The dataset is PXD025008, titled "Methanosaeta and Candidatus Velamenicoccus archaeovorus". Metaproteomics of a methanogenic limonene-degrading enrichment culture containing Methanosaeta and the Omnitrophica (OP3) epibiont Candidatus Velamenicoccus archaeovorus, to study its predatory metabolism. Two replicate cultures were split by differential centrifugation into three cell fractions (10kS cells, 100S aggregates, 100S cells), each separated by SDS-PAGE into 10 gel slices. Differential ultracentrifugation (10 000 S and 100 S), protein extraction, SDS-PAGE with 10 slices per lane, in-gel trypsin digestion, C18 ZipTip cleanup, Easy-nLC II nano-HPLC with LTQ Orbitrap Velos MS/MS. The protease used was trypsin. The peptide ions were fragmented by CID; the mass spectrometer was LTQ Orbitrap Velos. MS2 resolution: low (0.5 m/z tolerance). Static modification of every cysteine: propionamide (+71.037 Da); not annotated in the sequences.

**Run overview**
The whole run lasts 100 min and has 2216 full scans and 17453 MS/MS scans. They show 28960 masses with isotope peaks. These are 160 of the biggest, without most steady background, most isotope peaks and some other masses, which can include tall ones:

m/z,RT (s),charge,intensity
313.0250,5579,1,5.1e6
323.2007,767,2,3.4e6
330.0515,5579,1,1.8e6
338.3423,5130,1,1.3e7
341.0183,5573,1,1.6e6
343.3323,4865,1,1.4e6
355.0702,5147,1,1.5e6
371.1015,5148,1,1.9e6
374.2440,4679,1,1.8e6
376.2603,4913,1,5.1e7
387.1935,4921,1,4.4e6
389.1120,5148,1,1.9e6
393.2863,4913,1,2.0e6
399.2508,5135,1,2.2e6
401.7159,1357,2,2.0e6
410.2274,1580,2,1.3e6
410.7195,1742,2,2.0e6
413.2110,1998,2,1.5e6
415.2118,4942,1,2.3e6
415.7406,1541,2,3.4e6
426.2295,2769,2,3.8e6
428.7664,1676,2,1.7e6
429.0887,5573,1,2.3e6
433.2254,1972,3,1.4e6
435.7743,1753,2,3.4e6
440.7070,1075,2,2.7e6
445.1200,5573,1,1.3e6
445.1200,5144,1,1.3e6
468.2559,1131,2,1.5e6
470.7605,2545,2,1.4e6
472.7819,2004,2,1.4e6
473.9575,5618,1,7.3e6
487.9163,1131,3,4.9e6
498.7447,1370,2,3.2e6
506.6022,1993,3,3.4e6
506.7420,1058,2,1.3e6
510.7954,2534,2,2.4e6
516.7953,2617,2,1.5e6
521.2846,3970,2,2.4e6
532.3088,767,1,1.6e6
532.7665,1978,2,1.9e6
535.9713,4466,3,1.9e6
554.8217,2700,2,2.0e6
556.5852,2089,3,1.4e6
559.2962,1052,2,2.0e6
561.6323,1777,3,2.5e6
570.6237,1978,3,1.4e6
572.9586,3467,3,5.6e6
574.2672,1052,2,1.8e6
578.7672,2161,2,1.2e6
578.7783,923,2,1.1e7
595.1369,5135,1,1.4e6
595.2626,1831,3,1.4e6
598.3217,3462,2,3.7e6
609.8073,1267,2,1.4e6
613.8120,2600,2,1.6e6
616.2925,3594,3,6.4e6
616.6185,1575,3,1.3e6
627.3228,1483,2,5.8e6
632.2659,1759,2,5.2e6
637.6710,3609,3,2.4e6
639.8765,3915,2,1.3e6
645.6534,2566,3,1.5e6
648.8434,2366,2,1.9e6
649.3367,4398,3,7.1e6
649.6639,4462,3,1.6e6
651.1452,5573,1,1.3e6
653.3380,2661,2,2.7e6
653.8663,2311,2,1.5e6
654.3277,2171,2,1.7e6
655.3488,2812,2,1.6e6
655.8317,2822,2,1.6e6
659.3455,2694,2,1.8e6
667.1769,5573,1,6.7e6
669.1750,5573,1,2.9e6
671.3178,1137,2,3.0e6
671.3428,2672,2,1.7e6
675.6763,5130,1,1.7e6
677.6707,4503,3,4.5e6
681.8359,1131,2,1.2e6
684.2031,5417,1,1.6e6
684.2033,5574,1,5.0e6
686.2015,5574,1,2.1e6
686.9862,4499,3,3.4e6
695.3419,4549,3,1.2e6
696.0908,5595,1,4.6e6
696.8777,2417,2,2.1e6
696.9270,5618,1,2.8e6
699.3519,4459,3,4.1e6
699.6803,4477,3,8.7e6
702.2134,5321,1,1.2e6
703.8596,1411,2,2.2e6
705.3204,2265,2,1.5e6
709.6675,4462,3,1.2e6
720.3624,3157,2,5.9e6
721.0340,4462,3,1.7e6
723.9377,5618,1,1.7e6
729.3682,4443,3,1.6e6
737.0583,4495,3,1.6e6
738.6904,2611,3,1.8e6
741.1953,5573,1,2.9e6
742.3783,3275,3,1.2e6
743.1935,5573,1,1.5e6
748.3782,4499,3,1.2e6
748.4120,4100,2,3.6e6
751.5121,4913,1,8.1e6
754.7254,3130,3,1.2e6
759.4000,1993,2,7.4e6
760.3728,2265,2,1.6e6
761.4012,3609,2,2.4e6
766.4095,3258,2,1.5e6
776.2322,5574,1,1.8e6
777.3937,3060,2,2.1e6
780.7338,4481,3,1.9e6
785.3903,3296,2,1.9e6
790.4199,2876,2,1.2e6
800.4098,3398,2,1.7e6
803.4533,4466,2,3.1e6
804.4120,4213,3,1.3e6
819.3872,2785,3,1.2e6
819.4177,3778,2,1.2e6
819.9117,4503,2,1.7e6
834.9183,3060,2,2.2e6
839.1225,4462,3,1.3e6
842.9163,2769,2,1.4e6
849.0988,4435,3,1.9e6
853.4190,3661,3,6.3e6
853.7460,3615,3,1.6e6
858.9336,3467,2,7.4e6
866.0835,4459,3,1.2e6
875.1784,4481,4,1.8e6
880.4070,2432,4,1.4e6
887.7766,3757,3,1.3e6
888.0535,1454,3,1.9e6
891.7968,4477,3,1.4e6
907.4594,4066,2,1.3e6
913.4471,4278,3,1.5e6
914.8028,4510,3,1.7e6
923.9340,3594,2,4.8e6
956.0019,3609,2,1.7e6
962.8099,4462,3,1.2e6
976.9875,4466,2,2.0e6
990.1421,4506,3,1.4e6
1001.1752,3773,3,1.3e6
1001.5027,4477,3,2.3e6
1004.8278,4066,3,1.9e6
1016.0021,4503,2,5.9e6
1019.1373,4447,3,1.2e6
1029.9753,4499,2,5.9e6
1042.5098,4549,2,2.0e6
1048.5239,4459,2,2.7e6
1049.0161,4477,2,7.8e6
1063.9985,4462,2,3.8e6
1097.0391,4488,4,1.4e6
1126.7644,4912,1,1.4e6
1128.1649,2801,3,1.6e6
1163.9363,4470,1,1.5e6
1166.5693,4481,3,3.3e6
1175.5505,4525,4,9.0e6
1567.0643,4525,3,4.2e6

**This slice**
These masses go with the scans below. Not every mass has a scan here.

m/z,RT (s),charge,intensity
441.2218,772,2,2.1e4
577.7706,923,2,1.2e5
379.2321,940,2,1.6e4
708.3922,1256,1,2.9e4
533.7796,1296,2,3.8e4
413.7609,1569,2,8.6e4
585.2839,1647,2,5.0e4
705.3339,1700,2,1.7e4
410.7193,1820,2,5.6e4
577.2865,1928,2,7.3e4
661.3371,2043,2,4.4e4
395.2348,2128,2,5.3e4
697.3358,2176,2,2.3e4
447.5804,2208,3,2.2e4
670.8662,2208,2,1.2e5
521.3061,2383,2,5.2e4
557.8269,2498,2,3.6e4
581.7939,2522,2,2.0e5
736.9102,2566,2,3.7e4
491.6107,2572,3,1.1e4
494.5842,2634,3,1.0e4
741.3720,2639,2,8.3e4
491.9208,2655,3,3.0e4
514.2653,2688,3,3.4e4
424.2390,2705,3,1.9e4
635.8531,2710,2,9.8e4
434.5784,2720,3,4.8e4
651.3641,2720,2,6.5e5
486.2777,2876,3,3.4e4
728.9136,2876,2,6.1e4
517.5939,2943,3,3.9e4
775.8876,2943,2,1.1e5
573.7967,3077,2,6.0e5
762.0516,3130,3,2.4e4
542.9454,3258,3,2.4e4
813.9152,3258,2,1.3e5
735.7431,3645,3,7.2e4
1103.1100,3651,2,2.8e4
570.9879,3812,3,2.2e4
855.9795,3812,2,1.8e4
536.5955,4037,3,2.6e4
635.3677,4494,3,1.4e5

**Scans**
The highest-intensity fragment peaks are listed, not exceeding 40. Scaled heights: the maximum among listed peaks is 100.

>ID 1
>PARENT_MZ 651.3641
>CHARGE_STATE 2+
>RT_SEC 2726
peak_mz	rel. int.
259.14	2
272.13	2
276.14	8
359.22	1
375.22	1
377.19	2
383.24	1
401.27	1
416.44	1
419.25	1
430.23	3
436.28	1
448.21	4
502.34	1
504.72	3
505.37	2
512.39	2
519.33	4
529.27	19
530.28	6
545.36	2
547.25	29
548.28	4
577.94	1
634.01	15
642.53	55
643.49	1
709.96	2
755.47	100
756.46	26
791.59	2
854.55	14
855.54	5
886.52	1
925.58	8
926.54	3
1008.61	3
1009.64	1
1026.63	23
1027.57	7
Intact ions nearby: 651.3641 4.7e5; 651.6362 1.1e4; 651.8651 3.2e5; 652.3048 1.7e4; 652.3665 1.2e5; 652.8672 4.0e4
Top candidate: FQTAVPIEQLR
P(correct): 99%
What each peak is: {"b2-17": 259.14, "b2": 276.14, "b3-18": 359.22, "b3": 377.19, "b4-18": 430.23, "b4": 448.21, "a5": 519.33, "b5-18": 529.27, "y4": 545.36, "b5": 547.25, "b5 M+1": 548.28, "precursor-18^2": 642.53, "y6": 755.47, "y6 M+1": 756.46, "y7": 854.55, "y7 M+1": 855.54, "b8": 886.52, "y8": 925.58, "y8 M+1": 926.54, "y9-18": 1008.61, "y9": 1026.63, "y9 M+1": 1027.57}

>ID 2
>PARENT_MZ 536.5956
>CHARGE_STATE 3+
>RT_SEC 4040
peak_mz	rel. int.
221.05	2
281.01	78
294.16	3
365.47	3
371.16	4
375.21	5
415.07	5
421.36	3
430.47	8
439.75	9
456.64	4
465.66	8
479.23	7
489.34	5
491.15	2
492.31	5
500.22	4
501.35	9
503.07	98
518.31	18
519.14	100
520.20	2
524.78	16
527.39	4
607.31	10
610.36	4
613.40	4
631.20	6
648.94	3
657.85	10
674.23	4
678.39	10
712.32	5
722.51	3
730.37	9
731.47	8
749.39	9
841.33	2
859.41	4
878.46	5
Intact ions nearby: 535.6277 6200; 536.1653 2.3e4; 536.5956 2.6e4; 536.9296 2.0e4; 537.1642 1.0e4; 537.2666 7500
Top candidate: EMQELVEAAQNAFK
P(correct): 99%
What each peak is: {"y2": 294.16, "b3-18": 371.16, "y7^2": 375.21, "y8^2": 439.75, "b8^2": 465.66, "y4": 479.23, "y9^2": 489.34, "b9-18^2": 492.31, "b4-18": 500.22, "b9^2": 501.35, "b4": 518.31, "y5": 607.31, "y11^2": 610.36, "b5": 631.20, "b12-18^2": 648.94, "b12^2": 657.85, "y6": 678.39, "b6-18": 712.32, "b6": 730.37, "y7": 749.39, "b7": 859.41, "y8": 878.46}

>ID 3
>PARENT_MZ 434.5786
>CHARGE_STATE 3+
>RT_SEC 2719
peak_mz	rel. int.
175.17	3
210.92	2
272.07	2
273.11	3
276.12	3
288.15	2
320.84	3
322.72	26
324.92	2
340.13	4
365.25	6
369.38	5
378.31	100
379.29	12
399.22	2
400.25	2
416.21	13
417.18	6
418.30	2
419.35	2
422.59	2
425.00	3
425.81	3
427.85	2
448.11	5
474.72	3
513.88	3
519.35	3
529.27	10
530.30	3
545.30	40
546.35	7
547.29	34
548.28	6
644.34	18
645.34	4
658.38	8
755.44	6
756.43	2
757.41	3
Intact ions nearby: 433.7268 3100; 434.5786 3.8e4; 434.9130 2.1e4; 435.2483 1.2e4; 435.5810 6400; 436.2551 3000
Same neutral mass as scan 1, in a different charge state and at about the same time. Shared peaks include that scan's b2, b5, y4 and y6.
Top candidate: FQTAVPIEQLR
P(correct): 99%
What each peak is: {"y1": 175.17, "y4^2": 273.11, "b2": 276.12, "y2": 288.15, "b6^2": 322.72, "y6^2": 378.31, "y3": 416.21, "y9^2": 513.88, "b5-18": 529.27, "y4": 545.30, "y4 M+1": 546.35, "b5": 547.29, "b5 M+1": 548.28, "b6": 644.34, "b6 M+1": 645.34, "y5": 658.38, "y6": 755.44, "y6 M+1": 756.43, "b7": 757.41}

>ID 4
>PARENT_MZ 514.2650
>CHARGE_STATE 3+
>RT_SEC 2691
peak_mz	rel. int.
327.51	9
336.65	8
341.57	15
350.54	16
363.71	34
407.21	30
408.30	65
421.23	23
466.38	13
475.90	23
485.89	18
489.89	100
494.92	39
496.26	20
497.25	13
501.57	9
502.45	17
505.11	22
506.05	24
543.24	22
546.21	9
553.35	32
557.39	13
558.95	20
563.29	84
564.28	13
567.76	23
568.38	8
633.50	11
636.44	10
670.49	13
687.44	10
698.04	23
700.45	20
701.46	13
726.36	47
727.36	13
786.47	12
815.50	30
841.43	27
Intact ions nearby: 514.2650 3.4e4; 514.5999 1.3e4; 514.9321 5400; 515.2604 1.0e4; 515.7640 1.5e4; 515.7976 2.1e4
Top candidate: IRPVSFDYGVMEK
P(correct): 99%
What each peak is: {"y6^2": 363.71, "y3": 407.21, "b7^2": 408.30, "y7^2": 421.23, "b4": 466.38, "b8^2": 489.89, "y8^2": 494.92, "b5": 553.35, "b10-18^2": 558.95, "y5": 563.29, "y5 M+1": 564.28, "b10^2": 567.76, "b11^2": 633.50, "y11^2": 636.44, "b12^2": 698.04, "b6": 700.45, "y6": 726.36, "y6 M+1": 727.36, "b7": 815.50, "y7": 841.43}

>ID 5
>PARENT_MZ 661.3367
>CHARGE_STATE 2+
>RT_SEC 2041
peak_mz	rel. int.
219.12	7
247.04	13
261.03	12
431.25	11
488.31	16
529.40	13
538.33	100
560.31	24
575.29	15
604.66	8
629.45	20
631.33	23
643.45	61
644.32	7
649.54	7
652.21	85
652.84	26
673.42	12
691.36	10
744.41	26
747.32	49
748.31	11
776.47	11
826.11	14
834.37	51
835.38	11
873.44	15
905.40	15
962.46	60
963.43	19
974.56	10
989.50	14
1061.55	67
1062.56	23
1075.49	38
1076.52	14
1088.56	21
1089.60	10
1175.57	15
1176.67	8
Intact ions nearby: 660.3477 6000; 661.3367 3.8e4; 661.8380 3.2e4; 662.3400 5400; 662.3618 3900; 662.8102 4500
Top candidate: FVIGASPASDTEK
P(correct): 95%
What each peak is: {"a2": 219.12, "b2": 247.04, "b5": 488.31, "y11-18^2": 529.40, "y11^2": 538.33, "b6": 575.29, "precursor-18^2": 652.21, "y7": 747.32, "y7 M+1": 748.31, "y8": 834.37, "y8 M+1": 835.38, "y9": 905.40, "y10": 962.46, "y10 M+1": 963.43, "y11": 1075.49, "y11 M+1": 1076.52, "b12": 1175.57, "b12 M+1": 1176.67}

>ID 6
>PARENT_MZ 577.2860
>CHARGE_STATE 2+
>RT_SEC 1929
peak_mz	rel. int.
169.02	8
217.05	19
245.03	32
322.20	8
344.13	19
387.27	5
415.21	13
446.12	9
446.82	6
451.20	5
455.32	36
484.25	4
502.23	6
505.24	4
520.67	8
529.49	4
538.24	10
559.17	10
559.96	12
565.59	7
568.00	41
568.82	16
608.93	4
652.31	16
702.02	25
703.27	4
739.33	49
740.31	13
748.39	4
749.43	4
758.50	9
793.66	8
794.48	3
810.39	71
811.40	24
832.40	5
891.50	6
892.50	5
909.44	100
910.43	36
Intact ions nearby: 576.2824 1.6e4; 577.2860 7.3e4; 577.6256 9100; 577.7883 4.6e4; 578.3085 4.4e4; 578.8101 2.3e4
Top candidate: LMVASNSEFR
P(correct): 99%
What each peak is: {"a2": 217.05, "b2": 245.03, "y2": 322.20, "b3": 344.13, "a4": 387.27, "b4": 415.21, "y3": 451.20, "y8^2": 455.32, "b5-18": 484.25, "b5": 502.23, "y9^2": 520.67, "y4": 538.24, "precursor-18^2": 568.00, "y5": 652.31, "b7": 703.27, "y6": 739.33, "y6 M+1": 740.31, "y7": 810.39, "y7 M+1": 811.40, "b8": 832.40, "y8-18": 891.50, "y8": 909.44, "y8 M+1": 910.43}

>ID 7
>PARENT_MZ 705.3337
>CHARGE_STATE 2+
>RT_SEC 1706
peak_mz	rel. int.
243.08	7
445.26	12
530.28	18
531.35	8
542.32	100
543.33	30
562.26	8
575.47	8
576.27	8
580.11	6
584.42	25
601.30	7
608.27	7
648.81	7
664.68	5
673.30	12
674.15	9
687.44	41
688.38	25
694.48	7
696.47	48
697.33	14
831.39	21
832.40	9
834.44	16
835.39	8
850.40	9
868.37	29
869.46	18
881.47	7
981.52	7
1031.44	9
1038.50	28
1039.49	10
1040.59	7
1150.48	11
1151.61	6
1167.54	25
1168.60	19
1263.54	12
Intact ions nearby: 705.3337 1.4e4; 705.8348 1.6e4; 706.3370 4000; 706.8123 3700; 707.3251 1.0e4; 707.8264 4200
Top candidate: IEEGM(ox)EYPGQIK
P(correct): 99%
What each peak is: {"y4": 445.26, "y5": 542.32, "y5 M+1": 543.33, "y10-18^2": 575.47, "b5": 576.27, "y10^2": 584.42, "y11^2": 648.81, "y6-18 or b6-18": 687.44, "precursor-18^2": 696.47, "y7": 834.44, "y7 M+1": 835.39, "b7-18": 850.40, "b7": 868.37, "b7 M+1": 869.46, "y8": 981.52, "y9": 1038.50, "y9 M+1": 1039.49, "b10": 1150.48, "b10 M+1": 1151.61, "y10": 1167.54, "y10 M+1": 1168.60, "b11": 1263.54}

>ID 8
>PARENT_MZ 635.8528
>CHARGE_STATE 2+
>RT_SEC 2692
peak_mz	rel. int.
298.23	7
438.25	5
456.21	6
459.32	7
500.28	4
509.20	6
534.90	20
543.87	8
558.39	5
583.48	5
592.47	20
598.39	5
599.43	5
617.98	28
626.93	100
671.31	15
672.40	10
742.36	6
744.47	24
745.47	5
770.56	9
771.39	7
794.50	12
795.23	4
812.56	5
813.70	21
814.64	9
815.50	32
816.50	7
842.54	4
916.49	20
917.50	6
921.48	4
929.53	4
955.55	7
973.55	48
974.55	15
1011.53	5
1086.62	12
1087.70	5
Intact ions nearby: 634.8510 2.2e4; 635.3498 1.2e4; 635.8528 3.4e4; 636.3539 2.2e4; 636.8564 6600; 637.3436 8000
Top candidate: SPLGTADAVAAAVK
P(correct): 99%
What each peak is: {"b3": 298.23, "b5-18": 438.25, "b5": 456.21, "y5": 459.32, "b6-18": 509.20, "y12-18^2": 534.90, "y12^2": 543.87, "y6": 558.39, "y13^2": 592.47, "precursor-18^2": 626.93, "y8": 744.47, "y8 M+1": 745.47, "b9-18": 794.50, "b9": 812.56, "y9": 815.50, "y9 M+1": 816.50, "y10": 916.49, "y10 M+1": 917.50, "y11-18": 955.55, "y11": 973.55, "y11 M+1": 974.55, "y12": 1086.62, "y12 M+1": 1087.70}

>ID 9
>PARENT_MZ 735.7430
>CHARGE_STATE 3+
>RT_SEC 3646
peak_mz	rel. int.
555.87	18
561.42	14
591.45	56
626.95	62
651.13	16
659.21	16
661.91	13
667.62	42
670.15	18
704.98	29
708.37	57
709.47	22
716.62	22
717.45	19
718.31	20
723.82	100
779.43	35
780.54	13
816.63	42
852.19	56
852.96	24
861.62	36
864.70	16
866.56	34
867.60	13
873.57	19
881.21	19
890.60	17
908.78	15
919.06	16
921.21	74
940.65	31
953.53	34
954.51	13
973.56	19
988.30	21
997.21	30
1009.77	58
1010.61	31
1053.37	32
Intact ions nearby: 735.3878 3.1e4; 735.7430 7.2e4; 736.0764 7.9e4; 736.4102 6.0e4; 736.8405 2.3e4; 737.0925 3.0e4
Top candidate: VILTGPTSVNAGAASSAFTISIK
P(correct): 90%
What each peak is: {"b12^2": 555.87, "y5": 561.42, "b13^2": 591.45, "b14^2": 626.95, "b16-18^2": 704.98, "y6": 708.37, "y6 M+1": 709.47, "y7": 779.43, "y7 M+1": 780.54, "y18^2": 861.62, "y8": 866.56, "y8 M+1": 867.60, "b19^2": 873.57, "b20-18^2": 921.21, "y20^2": 940.65, "y9": 953.53, "y9 M+1": 954.51, "b21^2": 973.56, "y21^2": 997.21}

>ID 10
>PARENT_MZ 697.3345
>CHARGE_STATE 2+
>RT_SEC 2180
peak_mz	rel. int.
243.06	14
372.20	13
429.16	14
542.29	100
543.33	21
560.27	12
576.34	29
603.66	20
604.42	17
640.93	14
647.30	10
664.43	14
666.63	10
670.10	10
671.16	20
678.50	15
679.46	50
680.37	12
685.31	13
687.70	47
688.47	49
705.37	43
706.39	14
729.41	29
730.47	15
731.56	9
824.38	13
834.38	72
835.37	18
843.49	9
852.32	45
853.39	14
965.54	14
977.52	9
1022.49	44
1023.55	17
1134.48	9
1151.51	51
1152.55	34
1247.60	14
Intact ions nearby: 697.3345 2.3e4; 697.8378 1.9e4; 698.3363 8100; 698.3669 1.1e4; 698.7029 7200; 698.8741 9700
Against scan 7, this peptide measures about 16.00 Da lighter. Recurring here: scan 7's y5 and y7. Moved by the same mass: scan 7's b5 to 560.27, b7 to 852.32, b10 to 1134.48, b11 to 1247.60, y8 to 965.54.
Top candidate: IEEGMEYPGQIK
P(correct): 99%
What each peak is: {"b2": 243.06, "b3": 372.20, "b4": 429.16, "y5": 542.29, "y5 M+1": 543.33, "b5": 560.27, "y10^2": 576.34, "y11^2": 640.93, "b6-18": 671.16, "precursor-18^2": 688.47, "y6": 705.37, "y6 M+1": 706.39, "y7": 834.38, "y7 M+1": 835.37, "b7": 852.32, "b7 M+1": 853.39, "y8": 965.54, "y9": 1022.49, "y9 M+1": 1023.55, "b10": 1134.48, "y10": 1151.51, "y10 M+1": 1152.55, "b11": 1247.60}

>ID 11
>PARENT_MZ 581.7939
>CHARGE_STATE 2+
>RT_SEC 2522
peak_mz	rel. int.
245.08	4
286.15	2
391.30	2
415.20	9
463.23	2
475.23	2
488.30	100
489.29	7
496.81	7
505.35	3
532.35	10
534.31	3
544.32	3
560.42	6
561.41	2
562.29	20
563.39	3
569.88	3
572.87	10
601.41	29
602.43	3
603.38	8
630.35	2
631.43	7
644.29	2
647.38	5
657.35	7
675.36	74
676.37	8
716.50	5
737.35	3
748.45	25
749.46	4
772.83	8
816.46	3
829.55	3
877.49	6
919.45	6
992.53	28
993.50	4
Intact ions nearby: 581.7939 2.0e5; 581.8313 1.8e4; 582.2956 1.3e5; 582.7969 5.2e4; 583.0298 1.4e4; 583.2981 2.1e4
Top candidate: AVDEFIPM(ox)PK
P(correct): 99%
What each peak is: {"b3": 286.15, "y3": 391.30, "b4": 415.20, "y4": 488.30, "y4 M+1": 489.29, "y8^2": 496.81, "a5": 534.31, "b5-18": 544.32, "b5": 562.29, "b5 M+1": 563.39, "precursor-18^2": 572.87, "y5": 601.41, "y5 M+1": 602.43, "a6": 647.38, "b6-18": 657.35, "b6": 675.36, "b6 M+1": 676.37, "y6": 748.45, "y6 M+1": 749.46, "y7": 877.49, "b8": 919.45, "y8": 992.53, "y8 M+1": 993.50}

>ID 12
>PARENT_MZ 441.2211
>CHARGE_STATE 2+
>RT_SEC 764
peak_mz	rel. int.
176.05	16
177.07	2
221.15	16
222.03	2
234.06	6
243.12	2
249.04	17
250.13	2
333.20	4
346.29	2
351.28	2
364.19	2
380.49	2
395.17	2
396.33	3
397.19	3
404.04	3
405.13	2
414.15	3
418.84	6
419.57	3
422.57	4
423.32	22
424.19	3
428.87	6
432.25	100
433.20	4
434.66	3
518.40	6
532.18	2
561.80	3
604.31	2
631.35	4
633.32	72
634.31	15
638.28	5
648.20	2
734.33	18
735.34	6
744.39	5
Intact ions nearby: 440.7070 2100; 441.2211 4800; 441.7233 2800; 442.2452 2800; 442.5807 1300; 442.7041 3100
Top candidate: FTDNAVSK
P(correct): 99%
What each peak is: {"a2": 221.15, "y2": 234.06, "b2": 249.04, "y3": 333.20, "b3": 364.19, "precursor-18^2": 432.25, "y5": 518.40, "b5-17": 532.18, "b6-17": 631.35, "y6": 633.32, "y6 M+1": 634.31, "b6": 648.20, "y7": 734.33, "b7": 735.34}

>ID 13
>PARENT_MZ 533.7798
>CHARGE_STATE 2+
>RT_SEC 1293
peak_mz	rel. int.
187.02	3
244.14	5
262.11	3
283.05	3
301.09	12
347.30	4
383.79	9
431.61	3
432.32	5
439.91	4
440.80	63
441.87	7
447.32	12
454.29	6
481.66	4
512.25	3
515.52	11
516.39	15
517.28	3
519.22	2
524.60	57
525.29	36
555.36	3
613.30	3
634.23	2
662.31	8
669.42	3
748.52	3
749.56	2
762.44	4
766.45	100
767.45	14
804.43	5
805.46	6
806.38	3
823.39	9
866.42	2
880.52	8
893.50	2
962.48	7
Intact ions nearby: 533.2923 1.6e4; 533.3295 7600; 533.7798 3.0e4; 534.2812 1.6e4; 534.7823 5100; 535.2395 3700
Top candidate: DANPNTPLPK
P(correct): 99%
What each peak is: {"b2": 187.02, "y2": 244.14, "b3-18": 283.05, "b3": 301.09, "y7^2": 383.79, "y8^2": 440.80, "y4": 454.29, "b5": 512.25, "precursor-18^2": 524.60, "y5": 555.36, "b6": 613.30, "y6": 669.42, "y7-18": 748.52, "y7": 766.45, "y7 M+1": 767.45, "b8-18": 805.46, "b8": 823.39, "y8": 880.52}

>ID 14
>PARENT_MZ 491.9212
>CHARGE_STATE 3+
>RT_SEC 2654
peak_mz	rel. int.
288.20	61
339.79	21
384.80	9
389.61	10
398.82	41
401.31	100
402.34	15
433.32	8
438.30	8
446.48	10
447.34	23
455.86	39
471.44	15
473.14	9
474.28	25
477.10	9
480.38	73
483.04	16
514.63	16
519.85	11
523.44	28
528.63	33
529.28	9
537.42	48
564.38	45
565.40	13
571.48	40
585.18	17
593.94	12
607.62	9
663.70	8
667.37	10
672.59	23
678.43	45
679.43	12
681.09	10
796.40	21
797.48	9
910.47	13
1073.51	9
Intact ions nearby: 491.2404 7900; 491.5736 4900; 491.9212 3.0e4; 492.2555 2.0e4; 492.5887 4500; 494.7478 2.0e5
Top candidate: IEHWTENYILR
P(correct): 99%
What each peak is: {"y2": 288.20, "y5^2": 339.79, "b6^2": 398.82, "y3": 401.31, "y3 M+1": 402.34, "b7^2": 455.86, "b8^2": 537.42, "y4": 564.38, "y4 M+1": 565.40, "b9^2": 593.94, "b5": 667.37, "y5": 678.43, "y5 M+1": 679.43, "y10^2": 681.09, "b6": 796.40, "b6 M+1": 797.48, "b7": 910.47, "b8": 1073.51}

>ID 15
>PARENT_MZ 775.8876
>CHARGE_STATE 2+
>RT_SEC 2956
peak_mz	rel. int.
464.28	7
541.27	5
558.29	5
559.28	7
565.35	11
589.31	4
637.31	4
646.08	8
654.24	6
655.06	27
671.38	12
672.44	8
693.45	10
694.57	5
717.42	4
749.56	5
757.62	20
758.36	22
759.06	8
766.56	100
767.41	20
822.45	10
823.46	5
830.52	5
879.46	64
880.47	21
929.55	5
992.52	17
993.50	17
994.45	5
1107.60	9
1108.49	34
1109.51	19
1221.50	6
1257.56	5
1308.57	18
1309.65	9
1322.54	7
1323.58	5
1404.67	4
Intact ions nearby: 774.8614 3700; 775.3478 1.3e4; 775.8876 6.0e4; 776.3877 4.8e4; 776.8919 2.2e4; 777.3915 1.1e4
Top candidate: LESNDLGEQTGLFK
P(correct): 99%
What each peak is: {"y4": 464.28, "b5-18": 541.27, "b5": 559.28, "y5": 565.35, "y12-18^2": 646.08, "b6-18": 654.24, "y12^2": 655.06, "y6": 693.45, "y6 M+1": 694.57, "precursor-18^2": 766.56, "y7": 822.45, "y7 M+1": 823.46, "y8": 879.46, "y8 M+1": 880.47, "y9": 992.52, "y10": 1107.60, "y11": 1221.50, "b12": 1257.56, "y12": 1308.57, "y12 M+1": 1309.65, "b13": 1404.67}

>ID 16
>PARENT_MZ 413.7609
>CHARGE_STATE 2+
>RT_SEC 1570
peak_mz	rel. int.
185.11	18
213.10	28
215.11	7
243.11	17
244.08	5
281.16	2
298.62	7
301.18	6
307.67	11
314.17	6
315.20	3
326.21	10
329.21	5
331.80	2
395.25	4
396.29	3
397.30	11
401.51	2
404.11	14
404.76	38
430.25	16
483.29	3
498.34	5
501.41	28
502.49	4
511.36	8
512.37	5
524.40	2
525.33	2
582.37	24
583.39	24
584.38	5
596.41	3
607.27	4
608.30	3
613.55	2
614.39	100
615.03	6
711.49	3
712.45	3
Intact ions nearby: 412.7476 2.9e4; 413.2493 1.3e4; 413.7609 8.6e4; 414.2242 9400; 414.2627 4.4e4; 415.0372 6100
Top candidate: IVIATPGR
P(correct): 99%
What each peak is: {"a2": 185.11, "b2": 213.10, "y2-17": 215.11, "y6^2": 307.67, "b3": 326.21, "y3": 329.21, "b4": 397.30, "precursor-18^2": 404.76, "y4": 430.25, "y5-18": 483.29, "b5": 498.34, "y5": 501.41, "y5 M+1": 502.49, "y6-18": 596.41, "y6": 614.39}

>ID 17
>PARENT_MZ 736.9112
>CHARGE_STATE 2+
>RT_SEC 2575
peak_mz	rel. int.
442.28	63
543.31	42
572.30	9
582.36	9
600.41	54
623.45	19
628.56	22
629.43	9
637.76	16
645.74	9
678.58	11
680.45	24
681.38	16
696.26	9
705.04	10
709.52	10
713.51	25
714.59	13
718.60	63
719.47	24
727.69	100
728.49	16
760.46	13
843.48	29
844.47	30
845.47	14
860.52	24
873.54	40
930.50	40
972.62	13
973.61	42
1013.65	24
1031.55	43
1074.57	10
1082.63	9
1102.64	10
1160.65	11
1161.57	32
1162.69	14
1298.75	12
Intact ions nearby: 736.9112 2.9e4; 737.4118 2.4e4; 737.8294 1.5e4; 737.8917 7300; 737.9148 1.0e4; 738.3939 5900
Top candidate: VVATEIM(ox)IGTPAVR
P(correct): 99%
What each peak is: {"y4": 442.28, "y5": 543.31, "y6-18": 582.36, "y6": 600.41, "y13-18^2": 678.58, "y7": 713.51, "y7 M+1": 714.59, "precursor-18^2": 727.69, "b7": 760.46, "y8-17": 843.48, "y8": 860.52, "b8": 873.54, "b9": 930.50, "y9": 973.61, "b10-18": 1013.65, "b10": 1031.55, "y10": 1102.64, "b13": 1298.75}

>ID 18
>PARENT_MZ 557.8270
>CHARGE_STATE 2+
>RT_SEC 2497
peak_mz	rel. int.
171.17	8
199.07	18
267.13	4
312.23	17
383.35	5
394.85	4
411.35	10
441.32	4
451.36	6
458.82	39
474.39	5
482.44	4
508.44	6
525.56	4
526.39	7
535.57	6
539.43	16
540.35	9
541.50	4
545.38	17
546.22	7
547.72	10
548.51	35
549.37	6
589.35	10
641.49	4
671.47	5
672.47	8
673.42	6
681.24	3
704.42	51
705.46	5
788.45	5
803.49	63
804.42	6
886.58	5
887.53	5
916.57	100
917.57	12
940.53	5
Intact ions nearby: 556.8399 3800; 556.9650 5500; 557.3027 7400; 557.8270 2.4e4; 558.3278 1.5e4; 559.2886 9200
Top candidate: VVIVDDSIVR
P(correct): 99%
What each peak is: {"a2": 171.17, "b2": 199.07, "b3": 312.23, "a4": 383.35, "b4": 411.35, "y8^2": 458.82, "y4": 474.39, "b5": 526.39, "precursor-18^2": 548.51, "y5": 589.35, "b6": 641.49, "y6": 704.42, "y6 M+1": 705.46, "y7": 803.49, "y7 M+1": 804.42, "y8": 916.57, "y8 M+1": 917.57, "b9": 940.53}

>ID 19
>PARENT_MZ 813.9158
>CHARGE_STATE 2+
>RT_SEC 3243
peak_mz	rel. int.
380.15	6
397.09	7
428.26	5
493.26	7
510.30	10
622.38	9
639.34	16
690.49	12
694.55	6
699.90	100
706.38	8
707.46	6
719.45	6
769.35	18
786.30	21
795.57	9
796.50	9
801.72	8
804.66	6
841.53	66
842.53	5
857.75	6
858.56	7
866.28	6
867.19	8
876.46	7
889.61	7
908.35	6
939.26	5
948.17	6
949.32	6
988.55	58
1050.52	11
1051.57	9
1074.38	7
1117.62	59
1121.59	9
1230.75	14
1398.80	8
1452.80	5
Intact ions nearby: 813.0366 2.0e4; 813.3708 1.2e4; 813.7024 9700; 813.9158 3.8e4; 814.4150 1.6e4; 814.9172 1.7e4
Top candidate: NNPAIEFPDNALGVR
P(correct): 90%
What each peak is: {"b4-17": 380.15, "b4": 397.09, "b5-17": 493.26, "b5": 510.30, "b6-17": 622.38, "b6": 639.34, "y13^2": 699.90, "b7-17": 769.35, "b7": 786.30, "y8": 841.53, "y8 M+1": 842.53, "y9": 988.55, "y10": 1117.62, "y11": 1230.75, "y13": 1398.80, "b14": 1452.80}

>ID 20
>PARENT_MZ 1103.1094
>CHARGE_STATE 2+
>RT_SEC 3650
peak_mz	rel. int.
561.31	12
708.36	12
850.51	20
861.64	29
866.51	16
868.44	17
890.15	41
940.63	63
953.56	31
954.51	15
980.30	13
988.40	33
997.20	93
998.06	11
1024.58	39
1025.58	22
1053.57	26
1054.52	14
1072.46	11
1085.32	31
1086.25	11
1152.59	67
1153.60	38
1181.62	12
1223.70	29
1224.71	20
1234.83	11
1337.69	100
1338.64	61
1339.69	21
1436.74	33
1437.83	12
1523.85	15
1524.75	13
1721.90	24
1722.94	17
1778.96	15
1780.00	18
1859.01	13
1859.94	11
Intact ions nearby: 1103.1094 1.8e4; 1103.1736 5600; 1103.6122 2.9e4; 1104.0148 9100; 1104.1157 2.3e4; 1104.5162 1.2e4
The same neutral mass as scan 9, at another charge and at about the same time. The peaks in common include that scan's y5, y6, y8, y9, y18^2, y20^2 and y21^2.
Top candidate: VILTGPTSVNAGAASSAFTISIK
P(correct): 99%
What each peak is: {"y5": 561.31, "y6": 708.36, "b9-18": 850.51, "y18^2": 861.64, "y8": 866.51, "b9": 868.44, "y19^2": 890.15, "y20^2": 940.63, "y9": 953.56, "y21^2": 997.20, "y10": 1024.58, "y10 M+1": 1025.58, "b11": 1053.57, "b11 M+1": 1054.52, "y12": 1152.59, "y12 M+1": 1153.60, "b13": 1181.62, "y13": 1223.70, "y13 M+1": 1224.71, "y14": 1337.69, "y14 M+1": 1338.64, "y15": 1436.74, "y15 M+1": 1437.83, "y16": 1523.85, "y16 M+1": 1524.75, "y18": 1721.90, "y18 M+1": 1722.94, "y19": 1778.96, "y19 M+1": 1780.00, "b20": 1859.01, "b20 M+1": 1859.94}

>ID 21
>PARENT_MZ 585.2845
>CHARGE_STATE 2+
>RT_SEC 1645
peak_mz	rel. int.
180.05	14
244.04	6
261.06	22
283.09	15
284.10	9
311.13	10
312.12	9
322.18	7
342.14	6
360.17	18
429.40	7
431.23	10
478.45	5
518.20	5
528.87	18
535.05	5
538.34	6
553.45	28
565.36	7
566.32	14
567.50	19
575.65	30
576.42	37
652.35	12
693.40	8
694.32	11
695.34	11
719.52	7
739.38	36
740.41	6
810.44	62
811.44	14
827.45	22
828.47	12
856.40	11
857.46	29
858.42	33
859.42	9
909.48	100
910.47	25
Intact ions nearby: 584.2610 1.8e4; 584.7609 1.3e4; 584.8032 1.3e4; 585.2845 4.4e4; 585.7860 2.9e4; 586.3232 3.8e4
Relative to scan 6, this peptide measures about 16.00 Da heavier. The peaks in common include that scan's y2, y4, y5, y6, y7 and y8. Shifted by that mass: that scan's b2 to 261.06, b3 to 360.17, b4 to 431.23, b5 to 518.20, b7 to 719.52.
Top candidate: LM(ox)VASNSEFR
P(correct): 99%
What each peak is: {"b2": 261.06, "y2": 322.18, "b3-18": 342.14, "b3": 360.17, "b4": 431.23, "b5": 518.20, "y9^2": 528.87, "y4": 538.34, "precursor-18^2": 576.42, "y5": 652.35, "b7": 719.52, "y6": 739.38, "y6 M+1": 740.41, "y7": 810.44, "y7 M+1": 811.44, "y8": 909.48, "y8 M+1": 910.47}

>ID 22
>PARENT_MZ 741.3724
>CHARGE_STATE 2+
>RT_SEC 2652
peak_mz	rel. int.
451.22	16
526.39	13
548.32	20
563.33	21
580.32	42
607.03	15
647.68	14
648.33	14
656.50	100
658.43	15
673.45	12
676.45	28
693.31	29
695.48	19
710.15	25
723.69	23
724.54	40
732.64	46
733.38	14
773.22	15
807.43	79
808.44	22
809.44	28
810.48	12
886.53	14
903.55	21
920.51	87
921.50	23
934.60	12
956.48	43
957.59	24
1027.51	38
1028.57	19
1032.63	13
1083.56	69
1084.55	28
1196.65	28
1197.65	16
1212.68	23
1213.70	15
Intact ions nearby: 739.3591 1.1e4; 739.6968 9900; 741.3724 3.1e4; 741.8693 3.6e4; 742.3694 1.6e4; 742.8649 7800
Top candidate: AVVGQAFNFGNETK
P(correct): 99%
What each peak is: {"b6": 526.39, "y5": 548.32, "y11^2": 607.03, "y12^2": 656.50, "b7": 673.45, "y6": 695.48, "precursor-18^2": 732.64, "y7": 809.44, "y7 M+1": 810.48, "b9": 934.60, "y8": 956.48, "y8 M+1": 957.59, "y9": 1027.51, "y9 M+1": 1028.57, "y11": 1212.68, "y11 M+1": 1213.70}

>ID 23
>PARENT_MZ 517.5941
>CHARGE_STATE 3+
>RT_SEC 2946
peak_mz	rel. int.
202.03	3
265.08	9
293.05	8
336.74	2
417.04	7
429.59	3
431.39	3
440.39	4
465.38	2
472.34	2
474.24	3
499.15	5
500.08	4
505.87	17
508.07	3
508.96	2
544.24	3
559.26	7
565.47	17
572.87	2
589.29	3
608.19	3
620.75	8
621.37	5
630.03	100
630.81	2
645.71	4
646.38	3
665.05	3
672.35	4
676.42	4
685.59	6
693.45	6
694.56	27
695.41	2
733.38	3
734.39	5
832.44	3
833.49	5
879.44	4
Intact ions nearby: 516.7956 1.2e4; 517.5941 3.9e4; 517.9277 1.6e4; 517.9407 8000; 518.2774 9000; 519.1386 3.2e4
The same neutral mass as scan 15, at another charge and at about the same time. The peaks in common include scan 15's b5, y5, y6 and y8.
Top candidate: LESNDLGEQTGLFK
P(correct): 90%
What each peak is: {"y8^2": 440.39, "b10^2": 544.24, "b5": 559.26, "y5": 565.47, "b11^2": 572.87, "b6": 672.35, "y6-17": 676.42, "y6": 693.45, "y8": 879.44}

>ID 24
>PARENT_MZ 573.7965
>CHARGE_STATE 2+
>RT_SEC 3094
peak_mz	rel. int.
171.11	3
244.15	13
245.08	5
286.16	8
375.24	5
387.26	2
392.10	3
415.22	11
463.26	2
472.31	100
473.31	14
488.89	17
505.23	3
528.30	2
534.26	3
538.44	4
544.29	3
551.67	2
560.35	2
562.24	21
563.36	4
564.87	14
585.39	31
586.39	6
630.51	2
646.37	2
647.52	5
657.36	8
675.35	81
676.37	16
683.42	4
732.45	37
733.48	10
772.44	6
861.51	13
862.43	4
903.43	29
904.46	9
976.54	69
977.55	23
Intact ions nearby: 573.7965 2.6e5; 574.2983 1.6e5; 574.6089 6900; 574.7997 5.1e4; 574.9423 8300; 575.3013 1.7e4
Compared with scan 11, this peptide measures about 15.99 Da lighter. Shared peaks include scan 11's b3, b4, b5 and b6. Shifted by that mass: that scan's b8 to 903.43, y3 to 375.24, y4 to 472.31, y5 to 585.39, y6 to 732.45.
Top candidate: AVDEFIPMPK
P(correct): 99%
What each peak is: {"b2": 171.11, "y2": 244.15, "b3": 286.16, "y3": 375.24, "a4": 387.26, "b4": 415.22, "y4": 472.31, "y4 M+1": 473.31, "y8^2": 488.89, "a5": 534.26, "y9^2": 538.44, "b5-18": 544.29, "b5": 562.24, "b5 M+1": 563.36, "precursor-18^2": 564.87, "y5": 585.39, "y5 M+1": 586.39, "b6-18": 657.36, "b6": 675.35, "b6 M+1": 676.37, "y6": 732.45, "y6 M+1": 733.48, "b7": 772.44, "y7": 861.51, "y7 M+1": 862.43, "b8": 903.43, "b8 M+1": 904.46, "y8": 976.54, "y8 M+1": 977.55}

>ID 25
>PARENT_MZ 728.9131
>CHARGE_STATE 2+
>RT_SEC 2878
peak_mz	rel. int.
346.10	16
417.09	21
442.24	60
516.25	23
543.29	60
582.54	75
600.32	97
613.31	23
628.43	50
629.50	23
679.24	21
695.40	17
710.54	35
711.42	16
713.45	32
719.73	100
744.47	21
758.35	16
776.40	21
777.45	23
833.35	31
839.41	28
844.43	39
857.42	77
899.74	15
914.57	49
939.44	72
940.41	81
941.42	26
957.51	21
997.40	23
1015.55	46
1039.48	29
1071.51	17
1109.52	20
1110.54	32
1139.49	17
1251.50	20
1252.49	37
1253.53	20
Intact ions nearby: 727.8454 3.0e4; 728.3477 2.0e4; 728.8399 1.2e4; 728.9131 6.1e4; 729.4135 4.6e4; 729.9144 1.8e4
Relative to scan 17, this peptide measures about 16.00 Da lighter. The peaks in common include that scan's y4, y5, y6 and y7. Moved by the same mass: scan 17's b7 to 744.47, b8 to 857.42, b9 to 914.57, b10 to 1015.55, y8 to 844.43.
Top candidate: VVATEIMIGTPAVR
P(correct): 99%
What each peak is: {"y4": 442.24, "y5": 543.29, "y6": 600.32, "b6": 613.31, "y7-18": 695.40, "y7": 713.45, "precursor-18^2": 719.73, "b7": 744.47, "b8-18": 839.41, "y8": 844.43, "b8": 857.42, "b9": 914.57, "y9": 957.51, "b10": 1015.55}

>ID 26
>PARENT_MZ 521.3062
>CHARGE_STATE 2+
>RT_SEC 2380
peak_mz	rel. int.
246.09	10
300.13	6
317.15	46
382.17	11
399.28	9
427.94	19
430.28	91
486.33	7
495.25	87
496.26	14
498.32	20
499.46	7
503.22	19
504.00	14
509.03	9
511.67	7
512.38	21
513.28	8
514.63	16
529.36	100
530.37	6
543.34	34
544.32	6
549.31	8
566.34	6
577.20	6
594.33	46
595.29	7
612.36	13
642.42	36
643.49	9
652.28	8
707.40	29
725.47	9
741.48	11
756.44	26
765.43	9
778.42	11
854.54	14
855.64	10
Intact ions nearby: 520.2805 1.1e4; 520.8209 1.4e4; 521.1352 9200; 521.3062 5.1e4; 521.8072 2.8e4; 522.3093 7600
Top candidate: EGVNLVIAAR
P(correct): 99%
What each peak is: {"y2": 246.09, "y3-17": 300.13, "y3": 317.15, "b4-18": 382.17, "y4": 430.28, "b5-18": 495.25, "precursor-18^2": 512.38, "b5": 513.28, "y5": 529.36, "y5 M+1": 530.37, "b6-18": 594.33, "b6": 612.36, "y6": 642.42, "y6 M+1": 643.49, "b7-18": 707.40, "b7": 725.47, "y7": 756.44, "b8-18": 778.42}

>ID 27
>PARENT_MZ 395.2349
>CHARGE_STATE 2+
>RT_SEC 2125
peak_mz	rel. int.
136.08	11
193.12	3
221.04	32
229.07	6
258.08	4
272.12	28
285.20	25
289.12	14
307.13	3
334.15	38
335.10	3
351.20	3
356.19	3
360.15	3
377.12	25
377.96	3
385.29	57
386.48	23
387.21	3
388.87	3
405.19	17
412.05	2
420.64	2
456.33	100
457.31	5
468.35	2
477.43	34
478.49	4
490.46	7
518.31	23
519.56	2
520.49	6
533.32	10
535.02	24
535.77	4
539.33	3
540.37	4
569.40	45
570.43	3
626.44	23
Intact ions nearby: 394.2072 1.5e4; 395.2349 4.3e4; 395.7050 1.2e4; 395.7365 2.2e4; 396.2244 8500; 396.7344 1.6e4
Top candidate: YGLAIPR
P(correct): 99%
What each peak is: {"a2": 193.12, "b2": 221.04, "y2": 272.12, "y5^2": 285.20, "b3": 334.15, "y3": 385.29, "b4-18": 387.21, "b4": 405.19, "y4": 456.33, "y4 M+1": 457.31, "b5": 518.31, "y5": 569.40, "y5 M+1": 570.43, "y6": 626.44}

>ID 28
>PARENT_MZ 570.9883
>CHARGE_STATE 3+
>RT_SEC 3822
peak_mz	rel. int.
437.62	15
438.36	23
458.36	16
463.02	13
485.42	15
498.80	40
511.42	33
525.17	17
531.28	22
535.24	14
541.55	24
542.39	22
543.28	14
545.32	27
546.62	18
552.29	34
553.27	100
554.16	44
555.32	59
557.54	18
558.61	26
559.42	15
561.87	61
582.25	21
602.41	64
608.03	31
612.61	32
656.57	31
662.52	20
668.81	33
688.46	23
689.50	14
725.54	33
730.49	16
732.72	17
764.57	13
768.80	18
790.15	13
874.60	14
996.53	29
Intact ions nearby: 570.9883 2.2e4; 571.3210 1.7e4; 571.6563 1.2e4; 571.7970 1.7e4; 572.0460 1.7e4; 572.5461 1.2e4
Top candidate: IAGEAGQGLQAIGGLLSR
P(correct): 90%
What each peak is: {"b11^2": 498.80, "y5": 545.32, "b12^2": 555.32, "y6": 602.41, "b14^2": 612.61, "b15^2": 668.81, "b16^2": 725.54, "b17^2": 768.80, "b11": 996.53}

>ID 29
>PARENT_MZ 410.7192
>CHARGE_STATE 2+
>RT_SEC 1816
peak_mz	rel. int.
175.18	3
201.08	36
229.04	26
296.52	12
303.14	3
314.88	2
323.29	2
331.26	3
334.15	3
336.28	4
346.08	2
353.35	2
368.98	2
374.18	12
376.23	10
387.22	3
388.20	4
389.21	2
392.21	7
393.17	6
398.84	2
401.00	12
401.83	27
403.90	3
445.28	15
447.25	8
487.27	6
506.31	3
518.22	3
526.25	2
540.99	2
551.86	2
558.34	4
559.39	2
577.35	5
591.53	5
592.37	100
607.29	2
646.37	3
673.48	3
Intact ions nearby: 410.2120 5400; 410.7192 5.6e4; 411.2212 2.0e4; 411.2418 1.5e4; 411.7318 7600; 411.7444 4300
Top candidate: DIFAAQR
P(correct): 99%
What each peak is: {"y1": 175.18, "a2": 201.08, "b2": 229.04, "y5^2": 296.52, "y2": 303.14, "y3": 374.18, "b3": 376.23, "precursor-18^2": 401.83, "y4": 445.28, "b4": 447.25, "b5": 518.22, "y5": 592.37, "b6": 646.37}

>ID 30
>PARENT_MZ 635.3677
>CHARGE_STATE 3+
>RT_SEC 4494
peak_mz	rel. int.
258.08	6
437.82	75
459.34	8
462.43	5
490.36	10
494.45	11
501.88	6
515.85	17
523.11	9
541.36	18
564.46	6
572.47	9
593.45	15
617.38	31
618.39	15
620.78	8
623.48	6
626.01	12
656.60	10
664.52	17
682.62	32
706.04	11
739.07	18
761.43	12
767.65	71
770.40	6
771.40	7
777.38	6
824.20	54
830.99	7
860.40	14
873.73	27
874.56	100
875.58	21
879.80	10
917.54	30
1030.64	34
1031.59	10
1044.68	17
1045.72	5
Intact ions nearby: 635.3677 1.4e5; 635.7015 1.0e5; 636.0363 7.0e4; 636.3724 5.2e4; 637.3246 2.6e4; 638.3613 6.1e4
Top candidate: SAVIGLGYVGLPLAVEFAK
P(correct): 99%
What each peak is: {"b3": 258.08, "y8^2": 437.82, "b10^2": 459.34, "y9^2 or y4": 494.45, "b11^2": 515.85, "y10^2": 523.11, "b6": 541.36, "b12^2": 564.46, "y11^2": 572.47, "y5": 593.45, "b13^2": 620.78, "b14^2": 656.60, "y6": 664.52, "y13^2": 682.62, "b15^2": 706.04, "y14^2": 739.07, "b8": 761.43, "y15^2": 767.65, "b16^2": 770.40, "y7": 777.38, "y16^2": 824.20, "b9": 860.40, "y17^2": 873.73, "y8": 874.56, "y8 M+1": 875.58, "b18^2": 879.80, "b10": 917.54, "b11": 1030.64, "b11 M+1": 1031.59, "y10": 1044.68, "y10 M+1": 1045.72}

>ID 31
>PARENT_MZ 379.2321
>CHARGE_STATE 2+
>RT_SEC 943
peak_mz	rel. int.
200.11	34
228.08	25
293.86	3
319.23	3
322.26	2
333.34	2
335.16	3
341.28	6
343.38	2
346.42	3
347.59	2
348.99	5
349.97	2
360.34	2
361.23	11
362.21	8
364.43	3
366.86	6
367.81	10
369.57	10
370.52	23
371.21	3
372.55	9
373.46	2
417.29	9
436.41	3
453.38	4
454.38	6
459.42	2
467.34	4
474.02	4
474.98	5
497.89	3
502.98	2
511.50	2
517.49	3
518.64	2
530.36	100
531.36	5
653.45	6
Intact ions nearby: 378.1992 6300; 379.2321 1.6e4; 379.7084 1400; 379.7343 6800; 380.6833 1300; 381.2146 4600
Top candidate: NILAAQK
P(correct): 50%
What each peak is: {"a2": 200.11, "b2": 228.08, "y6^2": 322.26, "b3": 341.28, "precursor-18^2": 370.52, "y4": 417.29, "y5": 530.36, "y5 M+1": 531.36}

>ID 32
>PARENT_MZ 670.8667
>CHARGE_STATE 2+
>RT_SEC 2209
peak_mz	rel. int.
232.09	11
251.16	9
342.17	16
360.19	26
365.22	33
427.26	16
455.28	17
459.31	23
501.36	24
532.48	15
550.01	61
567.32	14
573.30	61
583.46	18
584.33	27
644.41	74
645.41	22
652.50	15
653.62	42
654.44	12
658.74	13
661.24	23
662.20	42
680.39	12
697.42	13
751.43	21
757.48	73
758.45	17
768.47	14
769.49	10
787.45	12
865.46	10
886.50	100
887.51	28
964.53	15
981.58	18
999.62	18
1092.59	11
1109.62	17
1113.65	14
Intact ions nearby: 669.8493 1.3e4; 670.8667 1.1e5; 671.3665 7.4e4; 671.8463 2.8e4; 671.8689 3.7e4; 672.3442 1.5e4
Top candidate: LNNLELANVQGR
P(correct): 99%
What each peak is: {"y2": 232.09, "b3": 342.17, "y3": 360.19, "a4": 427.26, "b4": 455.28, "y4": 459.31, "b5-17": 567.32, "y5": 573.30, "b5": 584.33, "y6": 644.41, "y6 M+1": 645.41, "precursor-18^2": 662.20, "b6-17": 680.39, "b6": 697.42, "b7-17": 751.43, "y7": 757.48, "y7 M+1": 758.45, "b7": 768.47, "b8-17": 865.46, "y8": 886.50, "y8 M+1": 887.51, "b9-17": 964.53, "b9": 981.58, "y9": 999.62, "b10-17": 1092.59, "b10": 1109.62, "y10": 1113.65}

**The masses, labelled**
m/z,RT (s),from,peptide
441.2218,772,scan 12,FTDNAVSK
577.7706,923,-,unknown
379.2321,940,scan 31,NILAAQK (uncertain)
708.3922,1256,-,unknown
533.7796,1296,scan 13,DANPNTPLPK
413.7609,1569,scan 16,IVIATPGR
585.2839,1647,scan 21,LM(ox)VASNSEFR
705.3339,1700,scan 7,IEEGM(ox)EYPGQIK
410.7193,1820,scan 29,DIFAAQR
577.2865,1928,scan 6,LMVASNSEFR
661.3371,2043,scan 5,FVIGASPASDTEK
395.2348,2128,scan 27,YGLAIPR
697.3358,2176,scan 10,IEEGMEYPGQIK
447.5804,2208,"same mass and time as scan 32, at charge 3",LNNLELANVQGR
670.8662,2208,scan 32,LNNLELANVQGR
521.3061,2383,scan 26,EGVNLVIAAR
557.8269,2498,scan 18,VVIVDDSIVR
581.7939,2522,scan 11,AVDEFIPM(ox)PK
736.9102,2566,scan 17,VVATEIM(ox)IGTPAVR
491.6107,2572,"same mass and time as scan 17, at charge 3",VVATEIM(ox)IGTPAVR
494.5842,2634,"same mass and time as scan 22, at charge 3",AVVGQAFNFGNETK
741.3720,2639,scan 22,AVVGQAFNFGNETK
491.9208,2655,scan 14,IEHWTENYILR
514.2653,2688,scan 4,IRPVSFDYGVMEK
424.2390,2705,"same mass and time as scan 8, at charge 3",SPLGTADAVAAAVK
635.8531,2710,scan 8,SPLGTADAVAAAVK
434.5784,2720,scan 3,FQTAVPIEQLR
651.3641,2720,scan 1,FQTAVPIEQLR
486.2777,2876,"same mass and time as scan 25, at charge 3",VVATEIMIGTPAVR
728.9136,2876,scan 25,VVATEIMIGTPAVR
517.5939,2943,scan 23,LESNDLGEQTGLFK
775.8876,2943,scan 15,LESNDLGEQTGLFK
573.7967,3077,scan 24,AVDEFIPMPK
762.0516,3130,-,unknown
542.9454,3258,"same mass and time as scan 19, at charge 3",NNPAIEFPDNALGVR
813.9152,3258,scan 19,NNPAIEFPDNALGVR
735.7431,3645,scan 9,VILTGPTSVNAGAASSAFTISIK
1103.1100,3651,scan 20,VILTGPTSVNAGAASSAFTISIK
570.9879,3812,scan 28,IAGEAGQGLQAIGGLLSR
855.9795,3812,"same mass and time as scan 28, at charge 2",IAGEAGQGLQAIGGLLSR
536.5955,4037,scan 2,EMQELVEAAQNAFK
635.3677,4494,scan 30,SAVIGLGYVGLPLAVEFAK